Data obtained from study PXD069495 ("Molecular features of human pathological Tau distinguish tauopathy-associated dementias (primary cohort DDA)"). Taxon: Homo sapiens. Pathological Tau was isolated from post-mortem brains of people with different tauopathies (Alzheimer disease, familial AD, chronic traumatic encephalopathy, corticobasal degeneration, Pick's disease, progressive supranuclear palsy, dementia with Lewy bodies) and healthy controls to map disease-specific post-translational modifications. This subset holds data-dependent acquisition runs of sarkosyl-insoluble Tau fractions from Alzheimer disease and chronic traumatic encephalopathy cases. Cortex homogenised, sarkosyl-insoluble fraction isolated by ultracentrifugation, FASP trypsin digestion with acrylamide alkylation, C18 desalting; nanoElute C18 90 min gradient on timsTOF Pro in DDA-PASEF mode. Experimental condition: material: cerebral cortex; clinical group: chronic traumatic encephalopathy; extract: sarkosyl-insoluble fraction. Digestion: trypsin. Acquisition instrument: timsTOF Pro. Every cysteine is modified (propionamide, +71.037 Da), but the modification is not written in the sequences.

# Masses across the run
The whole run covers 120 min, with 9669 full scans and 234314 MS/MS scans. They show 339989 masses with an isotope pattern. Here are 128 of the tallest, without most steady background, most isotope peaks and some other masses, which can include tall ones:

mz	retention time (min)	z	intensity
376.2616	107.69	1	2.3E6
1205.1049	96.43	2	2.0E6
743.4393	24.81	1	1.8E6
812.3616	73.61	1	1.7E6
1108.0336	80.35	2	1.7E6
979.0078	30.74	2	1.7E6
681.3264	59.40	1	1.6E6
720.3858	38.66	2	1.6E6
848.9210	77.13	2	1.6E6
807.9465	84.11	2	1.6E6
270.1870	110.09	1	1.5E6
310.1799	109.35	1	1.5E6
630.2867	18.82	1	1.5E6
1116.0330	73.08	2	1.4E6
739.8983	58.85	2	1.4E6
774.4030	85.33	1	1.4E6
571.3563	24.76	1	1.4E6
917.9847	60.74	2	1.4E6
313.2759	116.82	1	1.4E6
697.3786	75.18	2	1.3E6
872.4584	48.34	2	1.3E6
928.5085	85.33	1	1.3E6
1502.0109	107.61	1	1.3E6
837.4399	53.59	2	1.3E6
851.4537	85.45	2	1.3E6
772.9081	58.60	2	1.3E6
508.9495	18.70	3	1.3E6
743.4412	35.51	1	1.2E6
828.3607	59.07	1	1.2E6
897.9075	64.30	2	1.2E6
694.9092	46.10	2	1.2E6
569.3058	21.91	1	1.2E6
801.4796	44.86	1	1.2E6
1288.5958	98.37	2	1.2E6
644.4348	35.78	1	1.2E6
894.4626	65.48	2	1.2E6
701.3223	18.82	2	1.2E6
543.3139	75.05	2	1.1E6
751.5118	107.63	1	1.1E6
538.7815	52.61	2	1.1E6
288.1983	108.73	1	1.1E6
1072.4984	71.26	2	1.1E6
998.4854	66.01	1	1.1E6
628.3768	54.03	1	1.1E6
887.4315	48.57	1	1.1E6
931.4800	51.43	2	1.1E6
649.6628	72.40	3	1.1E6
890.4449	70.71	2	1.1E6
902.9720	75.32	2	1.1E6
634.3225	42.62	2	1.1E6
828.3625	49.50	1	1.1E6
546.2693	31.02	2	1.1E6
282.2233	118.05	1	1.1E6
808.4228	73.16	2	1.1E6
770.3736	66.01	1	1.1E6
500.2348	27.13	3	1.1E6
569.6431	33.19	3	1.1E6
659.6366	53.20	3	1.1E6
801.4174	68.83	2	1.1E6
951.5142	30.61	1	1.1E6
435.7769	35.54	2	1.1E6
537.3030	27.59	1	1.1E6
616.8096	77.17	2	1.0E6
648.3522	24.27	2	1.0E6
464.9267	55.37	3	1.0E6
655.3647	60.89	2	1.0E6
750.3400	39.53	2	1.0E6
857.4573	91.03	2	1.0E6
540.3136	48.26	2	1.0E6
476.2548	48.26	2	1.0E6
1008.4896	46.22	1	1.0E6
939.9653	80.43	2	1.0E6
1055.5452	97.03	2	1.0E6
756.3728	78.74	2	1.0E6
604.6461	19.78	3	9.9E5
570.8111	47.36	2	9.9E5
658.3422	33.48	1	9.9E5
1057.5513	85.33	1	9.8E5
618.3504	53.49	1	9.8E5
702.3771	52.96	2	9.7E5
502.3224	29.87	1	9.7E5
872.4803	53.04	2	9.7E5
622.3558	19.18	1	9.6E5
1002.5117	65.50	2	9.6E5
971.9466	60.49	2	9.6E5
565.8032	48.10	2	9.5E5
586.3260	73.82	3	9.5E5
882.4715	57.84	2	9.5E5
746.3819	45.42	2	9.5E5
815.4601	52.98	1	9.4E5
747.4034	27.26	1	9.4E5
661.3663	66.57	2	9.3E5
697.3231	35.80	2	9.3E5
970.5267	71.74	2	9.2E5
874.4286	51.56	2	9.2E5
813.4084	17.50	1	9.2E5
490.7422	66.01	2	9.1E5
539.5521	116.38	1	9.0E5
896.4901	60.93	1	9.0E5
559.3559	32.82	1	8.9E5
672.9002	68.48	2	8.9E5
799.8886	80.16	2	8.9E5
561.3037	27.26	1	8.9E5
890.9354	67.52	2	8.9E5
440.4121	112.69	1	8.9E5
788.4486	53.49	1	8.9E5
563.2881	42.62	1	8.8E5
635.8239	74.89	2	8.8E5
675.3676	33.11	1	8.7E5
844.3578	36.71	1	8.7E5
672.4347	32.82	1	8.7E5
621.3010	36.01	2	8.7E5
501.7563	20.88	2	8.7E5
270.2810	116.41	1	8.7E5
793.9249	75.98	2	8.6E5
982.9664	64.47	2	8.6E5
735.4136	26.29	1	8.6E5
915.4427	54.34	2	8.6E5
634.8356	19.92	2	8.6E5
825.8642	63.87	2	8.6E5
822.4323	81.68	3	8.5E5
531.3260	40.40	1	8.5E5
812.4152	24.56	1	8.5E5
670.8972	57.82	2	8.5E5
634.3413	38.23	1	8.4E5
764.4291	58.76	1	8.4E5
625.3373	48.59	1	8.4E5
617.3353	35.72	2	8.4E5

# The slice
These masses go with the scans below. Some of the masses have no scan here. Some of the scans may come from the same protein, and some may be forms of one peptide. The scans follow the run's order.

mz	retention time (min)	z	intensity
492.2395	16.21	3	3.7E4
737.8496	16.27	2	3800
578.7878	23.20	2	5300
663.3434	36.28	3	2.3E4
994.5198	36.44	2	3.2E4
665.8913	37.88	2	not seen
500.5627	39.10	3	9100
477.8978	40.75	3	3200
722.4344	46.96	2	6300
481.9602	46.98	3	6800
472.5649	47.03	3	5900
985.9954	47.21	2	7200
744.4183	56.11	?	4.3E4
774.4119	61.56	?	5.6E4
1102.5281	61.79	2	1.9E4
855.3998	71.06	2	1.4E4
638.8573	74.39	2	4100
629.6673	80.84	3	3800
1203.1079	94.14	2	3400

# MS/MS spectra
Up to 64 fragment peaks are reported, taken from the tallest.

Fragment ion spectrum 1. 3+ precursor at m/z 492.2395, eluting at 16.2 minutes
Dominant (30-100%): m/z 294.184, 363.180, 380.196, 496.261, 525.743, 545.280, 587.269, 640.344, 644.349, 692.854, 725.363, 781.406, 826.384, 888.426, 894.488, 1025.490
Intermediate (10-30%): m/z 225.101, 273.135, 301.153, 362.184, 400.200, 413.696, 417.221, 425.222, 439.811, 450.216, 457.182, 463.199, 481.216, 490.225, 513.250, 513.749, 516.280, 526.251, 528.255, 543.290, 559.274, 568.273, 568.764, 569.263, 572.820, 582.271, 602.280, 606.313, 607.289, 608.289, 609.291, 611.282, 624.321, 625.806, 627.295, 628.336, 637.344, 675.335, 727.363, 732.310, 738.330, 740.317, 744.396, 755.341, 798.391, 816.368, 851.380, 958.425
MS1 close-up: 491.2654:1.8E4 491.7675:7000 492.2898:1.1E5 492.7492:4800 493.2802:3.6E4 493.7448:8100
Top candidate: SHPQHYTQAMFK
Posterior probability: 0.99
Protein: Phosphatidylinositol 4-kinase alpha (PI4KA, P42356)
Peak assignments: {"225.101": "b2+", "294.184": "y2+", "301.153": "int(TQA)", "363.180": "y6++", "425.222": "y3+", "450.216": "b4+", "481.216": "b8-H2O++", "490.225": "b8++", "496.261": "y4+", "513.250": "y8++", "525.743": "b9++", "559.274": "a5+", "568.273": "y9-H2O++", "568.764": "y9-NH3++", "569.263": "b5-H2O+", "587.269": "b5+", "607.289": "y5-NH3+", "624.321": "y5+", "625.806": "y10++", "627.295": "int(PQHYT)", "725.363": "y6+", "851.380": "b7+", "888.426": "y7+", "1025.490": "y8+"}

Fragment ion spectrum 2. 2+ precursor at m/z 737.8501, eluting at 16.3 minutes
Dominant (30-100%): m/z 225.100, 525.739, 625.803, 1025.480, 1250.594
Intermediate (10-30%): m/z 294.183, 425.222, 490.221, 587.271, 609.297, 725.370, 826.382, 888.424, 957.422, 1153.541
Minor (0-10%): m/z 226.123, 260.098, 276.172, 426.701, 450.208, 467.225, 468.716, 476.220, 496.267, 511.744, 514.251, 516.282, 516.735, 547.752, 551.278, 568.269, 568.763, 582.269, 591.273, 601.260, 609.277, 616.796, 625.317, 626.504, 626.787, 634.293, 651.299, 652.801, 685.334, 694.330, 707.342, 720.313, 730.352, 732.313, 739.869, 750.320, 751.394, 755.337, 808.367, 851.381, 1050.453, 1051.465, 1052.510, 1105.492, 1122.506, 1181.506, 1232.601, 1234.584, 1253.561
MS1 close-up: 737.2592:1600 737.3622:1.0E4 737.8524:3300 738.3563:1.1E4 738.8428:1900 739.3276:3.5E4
The same neutral mass as scan 1, at another charge and at about the same time. Shared peaks include that scan's b9++, y2+, y3+, y4+, y6+, y7+, y8+ and y10++.
Top candidate: SHPQHYTQAMFK
Posterior probability: 0.99
Protein: Phosphatidylinositol 4-kinase alpha (PI4KA, P42356)
Peak assignments: {"225.100": "b2+", "294.183": "y2+", "425.222": "y3+", "450.208": "b4+", "490.221": "b8++", "496.267": "y4+", "516.735": "b9-H2O++", "525.739": "b9++", "568.269": "y9-H2O++", "568.763": "y9-NH3++", "587.271": "b5+", "591.273": "b10++", "616.796": "y10-H2O++", "625.803": "y10++", "685.334": "y11-H2O++", "694.330": "y11++", "707.342": "y6-H2O+", "725.370": "y6+", "732.313": "b6-H2O+", "750.320": "b6+", "851.381": "b7+", "888.424": "y7+", "1025.480": "y8+", "1153.541": "y9+", "1181.506": "b10+", "1232.601": "y10-H2O+", "1250.594": "y10+"}

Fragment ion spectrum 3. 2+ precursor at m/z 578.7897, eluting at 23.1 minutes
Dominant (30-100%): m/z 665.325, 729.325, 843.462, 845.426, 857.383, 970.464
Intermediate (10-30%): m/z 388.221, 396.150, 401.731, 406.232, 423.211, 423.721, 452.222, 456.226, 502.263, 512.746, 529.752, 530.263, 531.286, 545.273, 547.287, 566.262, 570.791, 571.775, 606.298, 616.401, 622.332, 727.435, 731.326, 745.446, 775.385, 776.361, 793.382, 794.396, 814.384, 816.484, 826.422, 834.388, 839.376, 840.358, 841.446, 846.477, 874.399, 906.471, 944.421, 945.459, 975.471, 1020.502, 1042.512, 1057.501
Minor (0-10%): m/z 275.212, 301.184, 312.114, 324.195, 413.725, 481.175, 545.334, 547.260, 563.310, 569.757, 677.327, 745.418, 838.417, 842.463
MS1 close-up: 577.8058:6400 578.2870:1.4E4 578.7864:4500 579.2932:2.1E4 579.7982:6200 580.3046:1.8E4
Top candidate: SVLQYNSAM(ox)K
Posterior probability: 0.99
Protein: Phosphatidylinositol 4-kinase alpha (PI4KA, P42356)
Peak assignments: {"388.221": "y4-CH4SO+", "452.222": "y4+", "502.263": "y5-CH4SO+", "566.262": "y5+", "665.325": "y6-CH4SO+", "729.325": "y6+", "793.382": "y7-CH4SO+", "839.376": "y7-H2O+", "840.358": "y7-NH3+", "857.383": "y7+", "906.471": "y8-CH4SO+", "970.464": "y8+"}

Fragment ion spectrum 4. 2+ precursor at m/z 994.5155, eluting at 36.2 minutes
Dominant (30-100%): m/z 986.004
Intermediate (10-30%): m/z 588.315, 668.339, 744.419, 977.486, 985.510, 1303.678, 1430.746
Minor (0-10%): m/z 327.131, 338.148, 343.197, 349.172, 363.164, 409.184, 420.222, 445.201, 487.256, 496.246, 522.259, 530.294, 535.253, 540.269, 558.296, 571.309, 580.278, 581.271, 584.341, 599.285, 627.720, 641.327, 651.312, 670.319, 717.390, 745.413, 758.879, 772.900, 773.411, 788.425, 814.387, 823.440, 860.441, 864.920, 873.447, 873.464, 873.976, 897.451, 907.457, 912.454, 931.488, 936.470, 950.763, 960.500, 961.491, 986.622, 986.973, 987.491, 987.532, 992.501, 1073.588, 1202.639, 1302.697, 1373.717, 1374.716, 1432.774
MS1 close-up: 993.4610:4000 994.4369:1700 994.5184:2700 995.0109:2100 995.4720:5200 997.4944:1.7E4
Top candidate: QNTTLGATQLSERPACVK
Posterior probability: 0.99
Protein: Phosphatidylinositol 4-kinase alpha (PI4KA, P42356)
Peak assignments: {"327.131": "b3-NH3+", "343.197": "int(TQL)", "420.222": "y3+", "445.201": "b4+", "530.294": "a5+", "540.269": "b5-H2O+", "558.296": "b5+", "588.315": "y5+", "668.339": "b7-H2O+", "744.419": "y6+", "873.464": "y7+", "897.451": "b9-H2O+", "912.454": "b17-H2O++", "960.500": "y8+", "985.510": "p-H2O++", "986.004": "p-NH3++", "1073.588": "y9+", "1302.697": "y11+", "1373.717": "y12+", "1374.716": "y12+ M+1", "1430.746": "y13+"}

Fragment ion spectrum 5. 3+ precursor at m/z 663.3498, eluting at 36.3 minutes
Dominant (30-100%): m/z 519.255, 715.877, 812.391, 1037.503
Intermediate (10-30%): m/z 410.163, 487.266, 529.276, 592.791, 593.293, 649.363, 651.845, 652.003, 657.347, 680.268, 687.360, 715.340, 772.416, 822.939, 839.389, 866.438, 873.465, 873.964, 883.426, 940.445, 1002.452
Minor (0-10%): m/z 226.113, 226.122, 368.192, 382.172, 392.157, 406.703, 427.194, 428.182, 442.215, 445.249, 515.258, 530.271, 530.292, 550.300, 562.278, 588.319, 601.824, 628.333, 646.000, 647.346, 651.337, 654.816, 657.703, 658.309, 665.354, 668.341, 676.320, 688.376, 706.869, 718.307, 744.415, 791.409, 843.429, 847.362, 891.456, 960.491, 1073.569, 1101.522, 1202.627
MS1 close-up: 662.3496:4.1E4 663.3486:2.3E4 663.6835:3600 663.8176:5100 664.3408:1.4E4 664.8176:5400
The same neutral mass as scan 4, in a different charge state and at about the same time. Recurring here: scan 4's y5+, y6+, y7+, y8+ and y9+.
Top candidate: QNTTLGATQLSERPACVK
Posterior probability: 0.99
Protein: Phosphatidylinositol 4-kinase alpha (PI4KA, P42356)
Peak assignments: {"427.194": "b4-H2O+", "428.182": "b4-NH3+", "442.215": "int(PACV)", "588.319": "y5+", "651.845": "y11++", "657.347": "p-H2O+++", "668.341": "b7-H2O+", "687.360": "y12++", "706.869": "y13-H2O++", "715.877": "y13++", "744.415": "y6+", "772.416": "y14++", "822.939": "y15++", "873.465": "y7+", "960.491": "y8+", "1073.569": "y9+"}

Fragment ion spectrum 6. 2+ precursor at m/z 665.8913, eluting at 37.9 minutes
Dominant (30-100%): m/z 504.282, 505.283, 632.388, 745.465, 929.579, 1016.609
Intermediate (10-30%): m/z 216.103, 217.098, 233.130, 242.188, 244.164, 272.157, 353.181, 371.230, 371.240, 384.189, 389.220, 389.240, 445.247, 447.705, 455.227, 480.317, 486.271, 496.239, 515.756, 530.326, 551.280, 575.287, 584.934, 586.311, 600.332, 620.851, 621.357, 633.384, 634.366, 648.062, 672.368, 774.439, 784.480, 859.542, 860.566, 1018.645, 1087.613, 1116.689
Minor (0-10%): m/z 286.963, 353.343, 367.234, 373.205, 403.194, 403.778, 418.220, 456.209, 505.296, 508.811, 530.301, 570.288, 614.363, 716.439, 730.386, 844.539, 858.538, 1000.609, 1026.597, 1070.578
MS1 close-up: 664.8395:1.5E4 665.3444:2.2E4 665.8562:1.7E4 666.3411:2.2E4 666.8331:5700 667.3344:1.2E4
Top candidate: TNVSAIIKPYPK
Posterior probability: 0.99
Protein: Phosphatidylinositol 4-kinase alpha (PI4KA, P42356)
Peak assignments: {"244.164": "y2+", "272.157": "int(SAI)", "371.230": "int(VSAI)", "384.189": "b4-H2O+", "389.220": "y3-H2O+", "455.227": "b5-H2O+", "456.209": "b5-NH3+", "486.271": "y4-H2O+", "504.282": "y4+", "508.811": "y9++", "586.311": "b6+", "632.388": "y5+", "745.465": "y6+", "858.538": "y7+", "929.579": "y8+", "1016.609": "y9+", "1070.578": "b10-NH3+", "1087.613": "b10+"}

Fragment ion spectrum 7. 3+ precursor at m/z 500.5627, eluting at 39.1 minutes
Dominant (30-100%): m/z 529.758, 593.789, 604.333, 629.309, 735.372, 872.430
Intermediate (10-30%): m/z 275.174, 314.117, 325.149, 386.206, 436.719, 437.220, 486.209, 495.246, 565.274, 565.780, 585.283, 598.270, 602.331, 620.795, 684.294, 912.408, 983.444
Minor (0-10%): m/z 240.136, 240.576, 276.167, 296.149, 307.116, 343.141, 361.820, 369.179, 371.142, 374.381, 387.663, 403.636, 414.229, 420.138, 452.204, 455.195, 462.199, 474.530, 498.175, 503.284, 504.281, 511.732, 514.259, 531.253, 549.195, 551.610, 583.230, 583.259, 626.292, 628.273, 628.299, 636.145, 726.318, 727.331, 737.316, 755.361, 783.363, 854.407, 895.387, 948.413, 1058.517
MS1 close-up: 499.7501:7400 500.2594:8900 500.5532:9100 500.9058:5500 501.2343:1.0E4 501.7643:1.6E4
Top candidate: (pyro)-EMAGAWHMTVEQK
Posterior probability: 0.75
Protein: Phosphatidylinositol 4-kinase alpha (PI4KA, P42356), if the peptide is right
Peak assignments: {"275.174": "y2+", "314.117": "b3+", "371.142": "b4+", "386.206": "y3-H2O+", "436.719": "y7++", "437.220": "y7++ M+1", "452.204": "int(GAWH)", "503.284": "y4+", "529.758": "y8++", "565.274": "y9++", "565.780": "y9++ M+1", "585.283": "y10-NH3++", "593.789": "y10++", "604.333": "y5+", "620.795": "y11-NH3++", "629.309": "y11++", "735.372": "y6+", "872.430": "y7+", "1058.517": "y8+"}

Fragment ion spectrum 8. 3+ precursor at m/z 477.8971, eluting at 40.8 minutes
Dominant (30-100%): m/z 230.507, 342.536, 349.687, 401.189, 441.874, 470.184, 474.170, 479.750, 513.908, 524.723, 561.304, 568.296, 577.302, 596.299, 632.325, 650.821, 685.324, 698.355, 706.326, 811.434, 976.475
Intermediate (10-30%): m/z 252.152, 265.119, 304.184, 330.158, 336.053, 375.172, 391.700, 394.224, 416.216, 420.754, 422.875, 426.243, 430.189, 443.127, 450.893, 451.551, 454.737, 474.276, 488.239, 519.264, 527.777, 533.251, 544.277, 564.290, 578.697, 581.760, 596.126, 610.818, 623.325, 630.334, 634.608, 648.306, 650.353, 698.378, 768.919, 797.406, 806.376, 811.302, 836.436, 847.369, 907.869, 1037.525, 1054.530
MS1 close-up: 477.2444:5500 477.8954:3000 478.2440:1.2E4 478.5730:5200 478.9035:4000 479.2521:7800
Top candidate: MM(ox)VQDLHSALDR
Posterior probability: 0.90
Alternative assignments: M(ox)MVQDLHSALDR (prob. 0.10)
Localization is not certain.
Protein: Phosphatidylinositol 4-kinase alpha (PI4KA, P42356)
Peak assignments (best match): {"349.687": "y6++", "375.172": "int(M(ox)VQ)", "454.737": "y8-H2O++", "474.276": "y4+", "519.264": "y9-NH3++", "527.777": "y9++", "544.277": "y5-NH3+", "561.304": "y5+", "568.296": "y10-H2O++", "577.302": "y10++", "650.821": "y11++", "698.355": "y6+", "811.434": "y7+", "1054.530": "y9+"}

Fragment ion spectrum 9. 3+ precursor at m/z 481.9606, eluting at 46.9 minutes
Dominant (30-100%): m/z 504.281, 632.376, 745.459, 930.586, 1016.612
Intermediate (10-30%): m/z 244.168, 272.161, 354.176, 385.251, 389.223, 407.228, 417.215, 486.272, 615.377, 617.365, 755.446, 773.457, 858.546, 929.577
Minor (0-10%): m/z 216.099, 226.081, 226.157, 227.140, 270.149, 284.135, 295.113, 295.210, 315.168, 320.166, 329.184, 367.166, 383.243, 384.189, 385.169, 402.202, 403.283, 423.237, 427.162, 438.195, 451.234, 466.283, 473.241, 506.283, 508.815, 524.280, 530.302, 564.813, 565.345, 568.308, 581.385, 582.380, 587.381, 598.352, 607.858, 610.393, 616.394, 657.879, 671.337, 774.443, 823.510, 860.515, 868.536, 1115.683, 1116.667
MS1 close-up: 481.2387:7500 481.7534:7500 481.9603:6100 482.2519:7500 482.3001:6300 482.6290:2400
Relative to scan 6, the neutral mass is about 113.09 Da heavier. Shared peaks include scan 6's y2+, y4+, y5+, y6+, y7+, y8+, y9+ and y9++.
Top candidate: ITNVSAIIKPYPK
Posterior probability: 0.99
Protein: Phosphatidylinositol 4-kinase alpha (PI4KA, P42356)
Peak assignments: {"216.099": "int(TN)", "226.157": "y2-H2O+", "227.140": "y2-NH3+", "244.168": "y2+", "272.161": "int(SAI)", "315.168": "int(TNV)", "329.184": "b3+", "407.228": "y3+", "486.272": "y4-H2O+", "504.281": "y4+", "508.815": "y9++", "568.308": "b6-H2O+", "632.376": "y5+", "745.459": "y6+", "858.546": "y7+", "929.577": "y8+", "1016.612": "y9+", "1115.683": "y10+"}

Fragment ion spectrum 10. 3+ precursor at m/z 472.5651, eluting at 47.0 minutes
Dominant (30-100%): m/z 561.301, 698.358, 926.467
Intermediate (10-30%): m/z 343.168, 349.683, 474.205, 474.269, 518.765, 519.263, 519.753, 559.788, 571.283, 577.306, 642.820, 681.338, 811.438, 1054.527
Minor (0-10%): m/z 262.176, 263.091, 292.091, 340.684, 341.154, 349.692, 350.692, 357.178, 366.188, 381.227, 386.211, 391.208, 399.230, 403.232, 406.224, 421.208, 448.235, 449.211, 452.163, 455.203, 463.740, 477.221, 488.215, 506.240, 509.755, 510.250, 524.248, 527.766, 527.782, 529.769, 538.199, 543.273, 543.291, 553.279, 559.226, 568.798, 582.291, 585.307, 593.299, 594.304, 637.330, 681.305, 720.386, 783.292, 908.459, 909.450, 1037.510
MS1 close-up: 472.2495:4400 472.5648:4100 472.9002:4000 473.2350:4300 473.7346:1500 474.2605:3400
Against scan 8, the neutral mass is about 16.00 Da lighter. Recurring here: scan 8's y4+, y5+, y6+, y6++, y7+, y9+, y9++ and y10++. Moved by the same mass, divided by the ion's charge: that scan's y11++ to 642.820.
Top candidate: MMVQDLHSALDR
Posterior probability: 0.99
Protein: Phosphatidylinositol 4-kinase alpha (PI4KA, P42356)
Peak assignments: {"263.091": "b2+", "340.684": "y6-H2O++", "349.683": "y6++", "357.178": "int(QDL)", "386.211": "y3-NH3+", "403.232": "y3+", "406.224": "y7++", "463.740": "y8++", "474.205": "int(MVQD)", "474.269": "y4+", "518.765": "y9-H2O++", "519.263": "y9-NH3++", "527.766": "y9++", "543.291": "y5-H2O+", "561.301": "y5+", "568.798": "y10-NH3++", "577.306": "y10++", "642.820": "y11++", "681.338": "y6-NH3+", "698.358": "y6+", "811.438": "y7+", "908.459": "y8-H2O+", "909.450": "y8-NH3+", "926.467": "y8+", "1037.510": "y9-NH3+", "1054.527": "y9+"}

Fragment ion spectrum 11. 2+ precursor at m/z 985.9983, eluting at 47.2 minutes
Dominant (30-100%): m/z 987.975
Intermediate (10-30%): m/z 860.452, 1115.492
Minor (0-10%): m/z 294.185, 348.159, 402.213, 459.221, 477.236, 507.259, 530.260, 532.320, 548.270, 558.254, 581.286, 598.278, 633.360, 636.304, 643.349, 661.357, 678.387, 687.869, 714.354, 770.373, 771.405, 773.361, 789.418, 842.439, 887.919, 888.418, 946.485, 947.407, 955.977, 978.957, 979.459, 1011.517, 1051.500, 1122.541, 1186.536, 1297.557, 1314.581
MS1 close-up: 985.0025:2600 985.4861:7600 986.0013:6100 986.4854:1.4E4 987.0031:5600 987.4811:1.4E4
Top candidate: (pyro)-QNTTLGATQLSERPACVK
Posterior probability: 0.60
Protein: Phosphatidylinositol 4-kinase alpha (PI4KA, P42356), if the peptide is right
Peak assignments: {"598.278": "b6+", "770.373": "b8+", "1011.517": "b10+"}

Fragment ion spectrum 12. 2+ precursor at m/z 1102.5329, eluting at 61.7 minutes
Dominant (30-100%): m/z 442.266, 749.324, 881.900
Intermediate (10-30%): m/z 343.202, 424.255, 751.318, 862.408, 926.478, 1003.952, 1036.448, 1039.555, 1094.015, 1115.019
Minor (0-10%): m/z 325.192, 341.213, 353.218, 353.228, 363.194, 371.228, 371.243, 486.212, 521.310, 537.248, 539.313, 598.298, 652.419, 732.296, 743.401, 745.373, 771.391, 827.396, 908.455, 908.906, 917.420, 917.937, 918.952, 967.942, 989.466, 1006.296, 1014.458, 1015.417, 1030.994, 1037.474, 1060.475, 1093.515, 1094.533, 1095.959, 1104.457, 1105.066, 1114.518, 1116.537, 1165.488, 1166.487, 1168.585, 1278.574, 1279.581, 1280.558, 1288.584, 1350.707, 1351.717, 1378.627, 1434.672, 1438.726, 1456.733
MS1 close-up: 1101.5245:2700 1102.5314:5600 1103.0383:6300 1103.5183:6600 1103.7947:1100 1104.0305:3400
Top candidate: VVATAPGCGVIECIPDCTSR
Posterior probability: 0.99
Protein: Phosphatidylinositol 4-kinase alpha (PI4KA, P42356) (or a close relative)
Peak assignments: {"353.218": "b4-H2O+", "363.194": "y3+", "371.228": "b4+", "424.255": "b5-H2O+", "442.266": "b5+", "521.310": "b6-H2O+", "537.248": "y4+", "539.313": "b6+", "598.298": "int(PGCGVI)", "732.296": "y6-NH3+", "749.324": "y6+", "827.396": "b9+", "862.408": "y7+", "881.900": "y15++", "908.455": "b10-H2O+", "908.906": "y16-NH3++", "917.420": "y16++", "926.478": "b10+", "967.942": "y17++", "1036.448": "y8+", "1039.555": "b11+", "1093.515": "p-H2O++", "1094.015": "p-NH3++", "1165.488": "y9+", "1166.487": "y9+ M+1", "1168.585": "b12+", "1278.574": "y10+", "1279.581": "y10+ M+1", "1434.672": "y12+"}

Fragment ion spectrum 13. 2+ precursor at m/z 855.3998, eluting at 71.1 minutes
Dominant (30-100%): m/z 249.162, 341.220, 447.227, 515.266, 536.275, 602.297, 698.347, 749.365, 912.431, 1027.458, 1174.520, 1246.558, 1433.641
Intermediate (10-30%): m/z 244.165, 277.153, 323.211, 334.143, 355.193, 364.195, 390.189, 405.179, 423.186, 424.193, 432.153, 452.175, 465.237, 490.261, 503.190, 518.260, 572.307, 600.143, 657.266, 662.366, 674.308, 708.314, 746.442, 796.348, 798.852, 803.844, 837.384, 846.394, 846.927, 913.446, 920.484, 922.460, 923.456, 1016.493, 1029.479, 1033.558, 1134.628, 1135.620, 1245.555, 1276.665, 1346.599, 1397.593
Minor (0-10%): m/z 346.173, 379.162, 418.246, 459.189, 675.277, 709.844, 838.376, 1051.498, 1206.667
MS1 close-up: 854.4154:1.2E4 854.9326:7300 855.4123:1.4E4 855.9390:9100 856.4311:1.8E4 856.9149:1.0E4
Top candidate: IYSTAFDYFSCPPK
Posterior probability: 0.99
Protein: Phosphatidylinositol 4-kinase alpha (PI4KA, P42356) (or a close relative)
Peak assignments: {"244.165": "y2+", "249.162": "a2+", "277.153": "b2+", "341.220": "y3+", "346.173": "b3-H2O+", "423.186": "int(YSTA)", "447.227": "b4-H2O+", "465.237": "b4+", "515.266": "y4+", "518.260": "b5-H2O+", "536.275": "b5+", "602.297": "y5+", "708.314": "y12-H2O++", "749.365": "y6+", "798.852": "y13++", "846.394": "p-H2O++", "912.431": "y7+", "1027.458": "y8+", "1174.520": "y9+", "1245.555": "y10+", "1346.599": "y11+", "1433.641": "y12+"}
Probable second peptide in the scan: ADMGGAATICSAIVSAAK (2+, m/z 854.43): b5+ 432.153, b6+ 503.190, b8+ 675.277, y8+ 746.442, y9+ 920.484

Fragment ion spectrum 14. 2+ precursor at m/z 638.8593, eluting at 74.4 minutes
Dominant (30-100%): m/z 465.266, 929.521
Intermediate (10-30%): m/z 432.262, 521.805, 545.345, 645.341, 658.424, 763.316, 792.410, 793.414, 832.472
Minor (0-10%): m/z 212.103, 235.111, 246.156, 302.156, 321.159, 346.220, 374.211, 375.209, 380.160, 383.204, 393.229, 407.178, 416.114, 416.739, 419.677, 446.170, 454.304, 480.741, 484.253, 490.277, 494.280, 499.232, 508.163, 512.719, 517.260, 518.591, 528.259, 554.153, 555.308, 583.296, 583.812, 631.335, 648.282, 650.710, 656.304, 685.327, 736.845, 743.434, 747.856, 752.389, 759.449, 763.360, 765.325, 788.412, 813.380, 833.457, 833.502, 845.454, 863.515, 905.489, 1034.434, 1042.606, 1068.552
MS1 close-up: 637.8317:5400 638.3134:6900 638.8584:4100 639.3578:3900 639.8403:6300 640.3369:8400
Top candidate: YAIPCLIGISR
Posterior probability: 0.99
Protein: Phosphatidylinositol 4-kinase alpha (PI4KA, P42356)
Peak assignments: {"235.111": "b2+", "416.739": "y7++", "432.262": "y4+", "465.266": "y8++", "521.805": "y9++", "545.345": "y5+", "658.424": "y6+", "832.472": "y7+", "845.454": "b7+", "929.521": "y8+", "1042.606": "y9+"}

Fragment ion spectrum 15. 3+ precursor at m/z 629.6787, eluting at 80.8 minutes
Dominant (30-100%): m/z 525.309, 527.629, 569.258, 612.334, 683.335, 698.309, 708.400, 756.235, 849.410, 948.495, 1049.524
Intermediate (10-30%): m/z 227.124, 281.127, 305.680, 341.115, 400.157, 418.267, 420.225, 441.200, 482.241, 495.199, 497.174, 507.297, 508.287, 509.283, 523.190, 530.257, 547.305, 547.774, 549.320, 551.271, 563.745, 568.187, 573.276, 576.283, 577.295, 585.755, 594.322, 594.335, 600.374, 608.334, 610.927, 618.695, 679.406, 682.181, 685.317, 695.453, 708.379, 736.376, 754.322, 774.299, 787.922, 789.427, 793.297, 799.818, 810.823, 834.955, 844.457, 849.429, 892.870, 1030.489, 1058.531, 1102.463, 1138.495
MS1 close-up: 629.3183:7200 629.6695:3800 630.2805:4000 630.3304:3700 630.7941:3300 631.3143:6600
Top candidate: SILPSNLLTVCQEGTLK
Posterior probability: 0.90
Protein: Phosphatidylinositol 4-kinase alpha (PI4KA, P42356)
Peak assignments: {"418.267": "y4+", "547.305": "y5+", "594.322": "b6-H2O+", "612.334": "b6+", "708.400": "b7-NH3+", "834.955": "y15-H2O++", "849.410": "y7+", "948.495": "y8+", "1049.524": "y9+"}

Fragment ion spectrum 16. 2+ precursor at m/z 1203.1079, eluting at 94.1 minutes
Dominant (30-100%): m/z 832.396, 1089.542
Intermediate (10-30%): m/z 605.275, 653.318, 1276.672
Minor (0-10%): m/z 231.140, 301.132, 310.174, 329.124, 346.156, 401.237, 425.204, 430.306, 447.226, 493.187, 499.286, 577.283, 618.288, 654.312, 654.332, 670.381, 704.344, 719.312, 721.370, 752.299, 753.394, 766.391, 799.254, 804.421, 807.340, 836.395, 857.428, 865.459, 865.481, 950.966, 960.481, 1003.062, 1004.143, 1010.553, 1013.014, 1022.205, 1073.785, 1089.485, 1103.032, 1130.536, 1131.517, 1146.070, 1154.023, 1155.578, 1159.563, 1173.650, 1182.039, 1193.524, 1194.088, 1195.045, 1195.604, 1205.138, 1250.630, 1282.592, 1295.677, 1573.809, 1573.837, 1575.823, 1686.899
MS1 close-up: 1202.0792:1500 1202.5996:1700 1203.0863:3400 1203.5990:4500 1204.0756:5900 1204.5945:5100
Top candidate: VQPGCYLPSNPEAIVLDIDYK
Posterior probability: 0.90
Protein: Phosphatidylinositol 4-kinase alpha (PI4KA, P42356)
Peak assignments: {"310.174": "y2+", "329.124": "int(PGC)", "425.204": "y3+", "605.275": "int(PGCYL)", "653.318": "y5+", "719.312": "b6+", "766.391": "y6+", "832.396": "b7+", "865.459": "y7+", "1089.542": "y19++", "1130.536": "b10+", "1194.088": "p-H2O++", "1573.809": "y14+", "1686.899": "y15+"}

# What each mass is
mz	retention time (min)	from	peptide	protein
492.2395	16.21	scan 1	SHPQHYTQAMFK	PI4KA
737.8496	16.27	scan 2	SHPQHYTQAMFK	PI4KA
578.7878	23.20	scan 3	SVLQYNSAM(ox)K	PI4KA
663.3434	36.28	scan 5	QNTTLGATQLSERPACVK	PI4KA
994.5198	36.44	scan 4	QNTTLGATQLSERPACVK	PI4KA
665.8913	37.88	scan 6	TNVSAIIKPYPK	PI4KA
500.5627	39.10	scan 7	(pyro)-EMAGAWHMTVEQK (uncertain)	PI4KA, if the peptide is right
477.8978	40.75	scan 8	MM(ox)VQDLHSALDR (site uncertain)	PI4KA
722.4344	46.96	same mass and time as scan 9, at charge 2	ITNVSAIIKPYPK	PI4KA
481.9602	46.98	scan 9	ITNVSAIIKPYPK	PI4KA
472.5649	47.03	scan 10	MMVQDLHSALDR	PI4KA
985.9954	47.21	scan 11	(pyro)-QNTTLGATQLSERPACVK (uncertain)	PI4KA, if the peptide is right
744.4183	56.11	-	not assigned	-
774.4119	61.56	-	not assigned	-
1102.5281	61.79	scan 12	VVATAPGCGVIECIPDCTSR	PI4KA (or a close relative)
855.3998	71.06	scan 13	IYSTAFDYFSCPPK	PI4KA (or a close relative)
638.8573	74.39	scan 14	YAIPCLIGISR	PI4KA
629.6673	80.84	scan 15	SILPSNLLTVCQEGTLK	PI4KA
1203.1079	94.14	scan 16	VQPGCYLPSNPEAIVLDIDYK	PI4KA

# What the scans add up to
- Scans 1, 2, 3, 4, 5, 6, 8, 9, 10, 12, 13, 14, 15 and 16: 11 peptides of Phosphatidylinositol 4-kinase alpha (PI4KA, P42356). These scans cover residues 182-192, 236-252, 843-852, 1116-1133, 1172-1195, 1378-1391, 1741-1753, 1770-1790 and 1886-1905 of its 2102 residues. 2 of the peptides could also come from a close relative. Scans 7 and 11 may belong here too.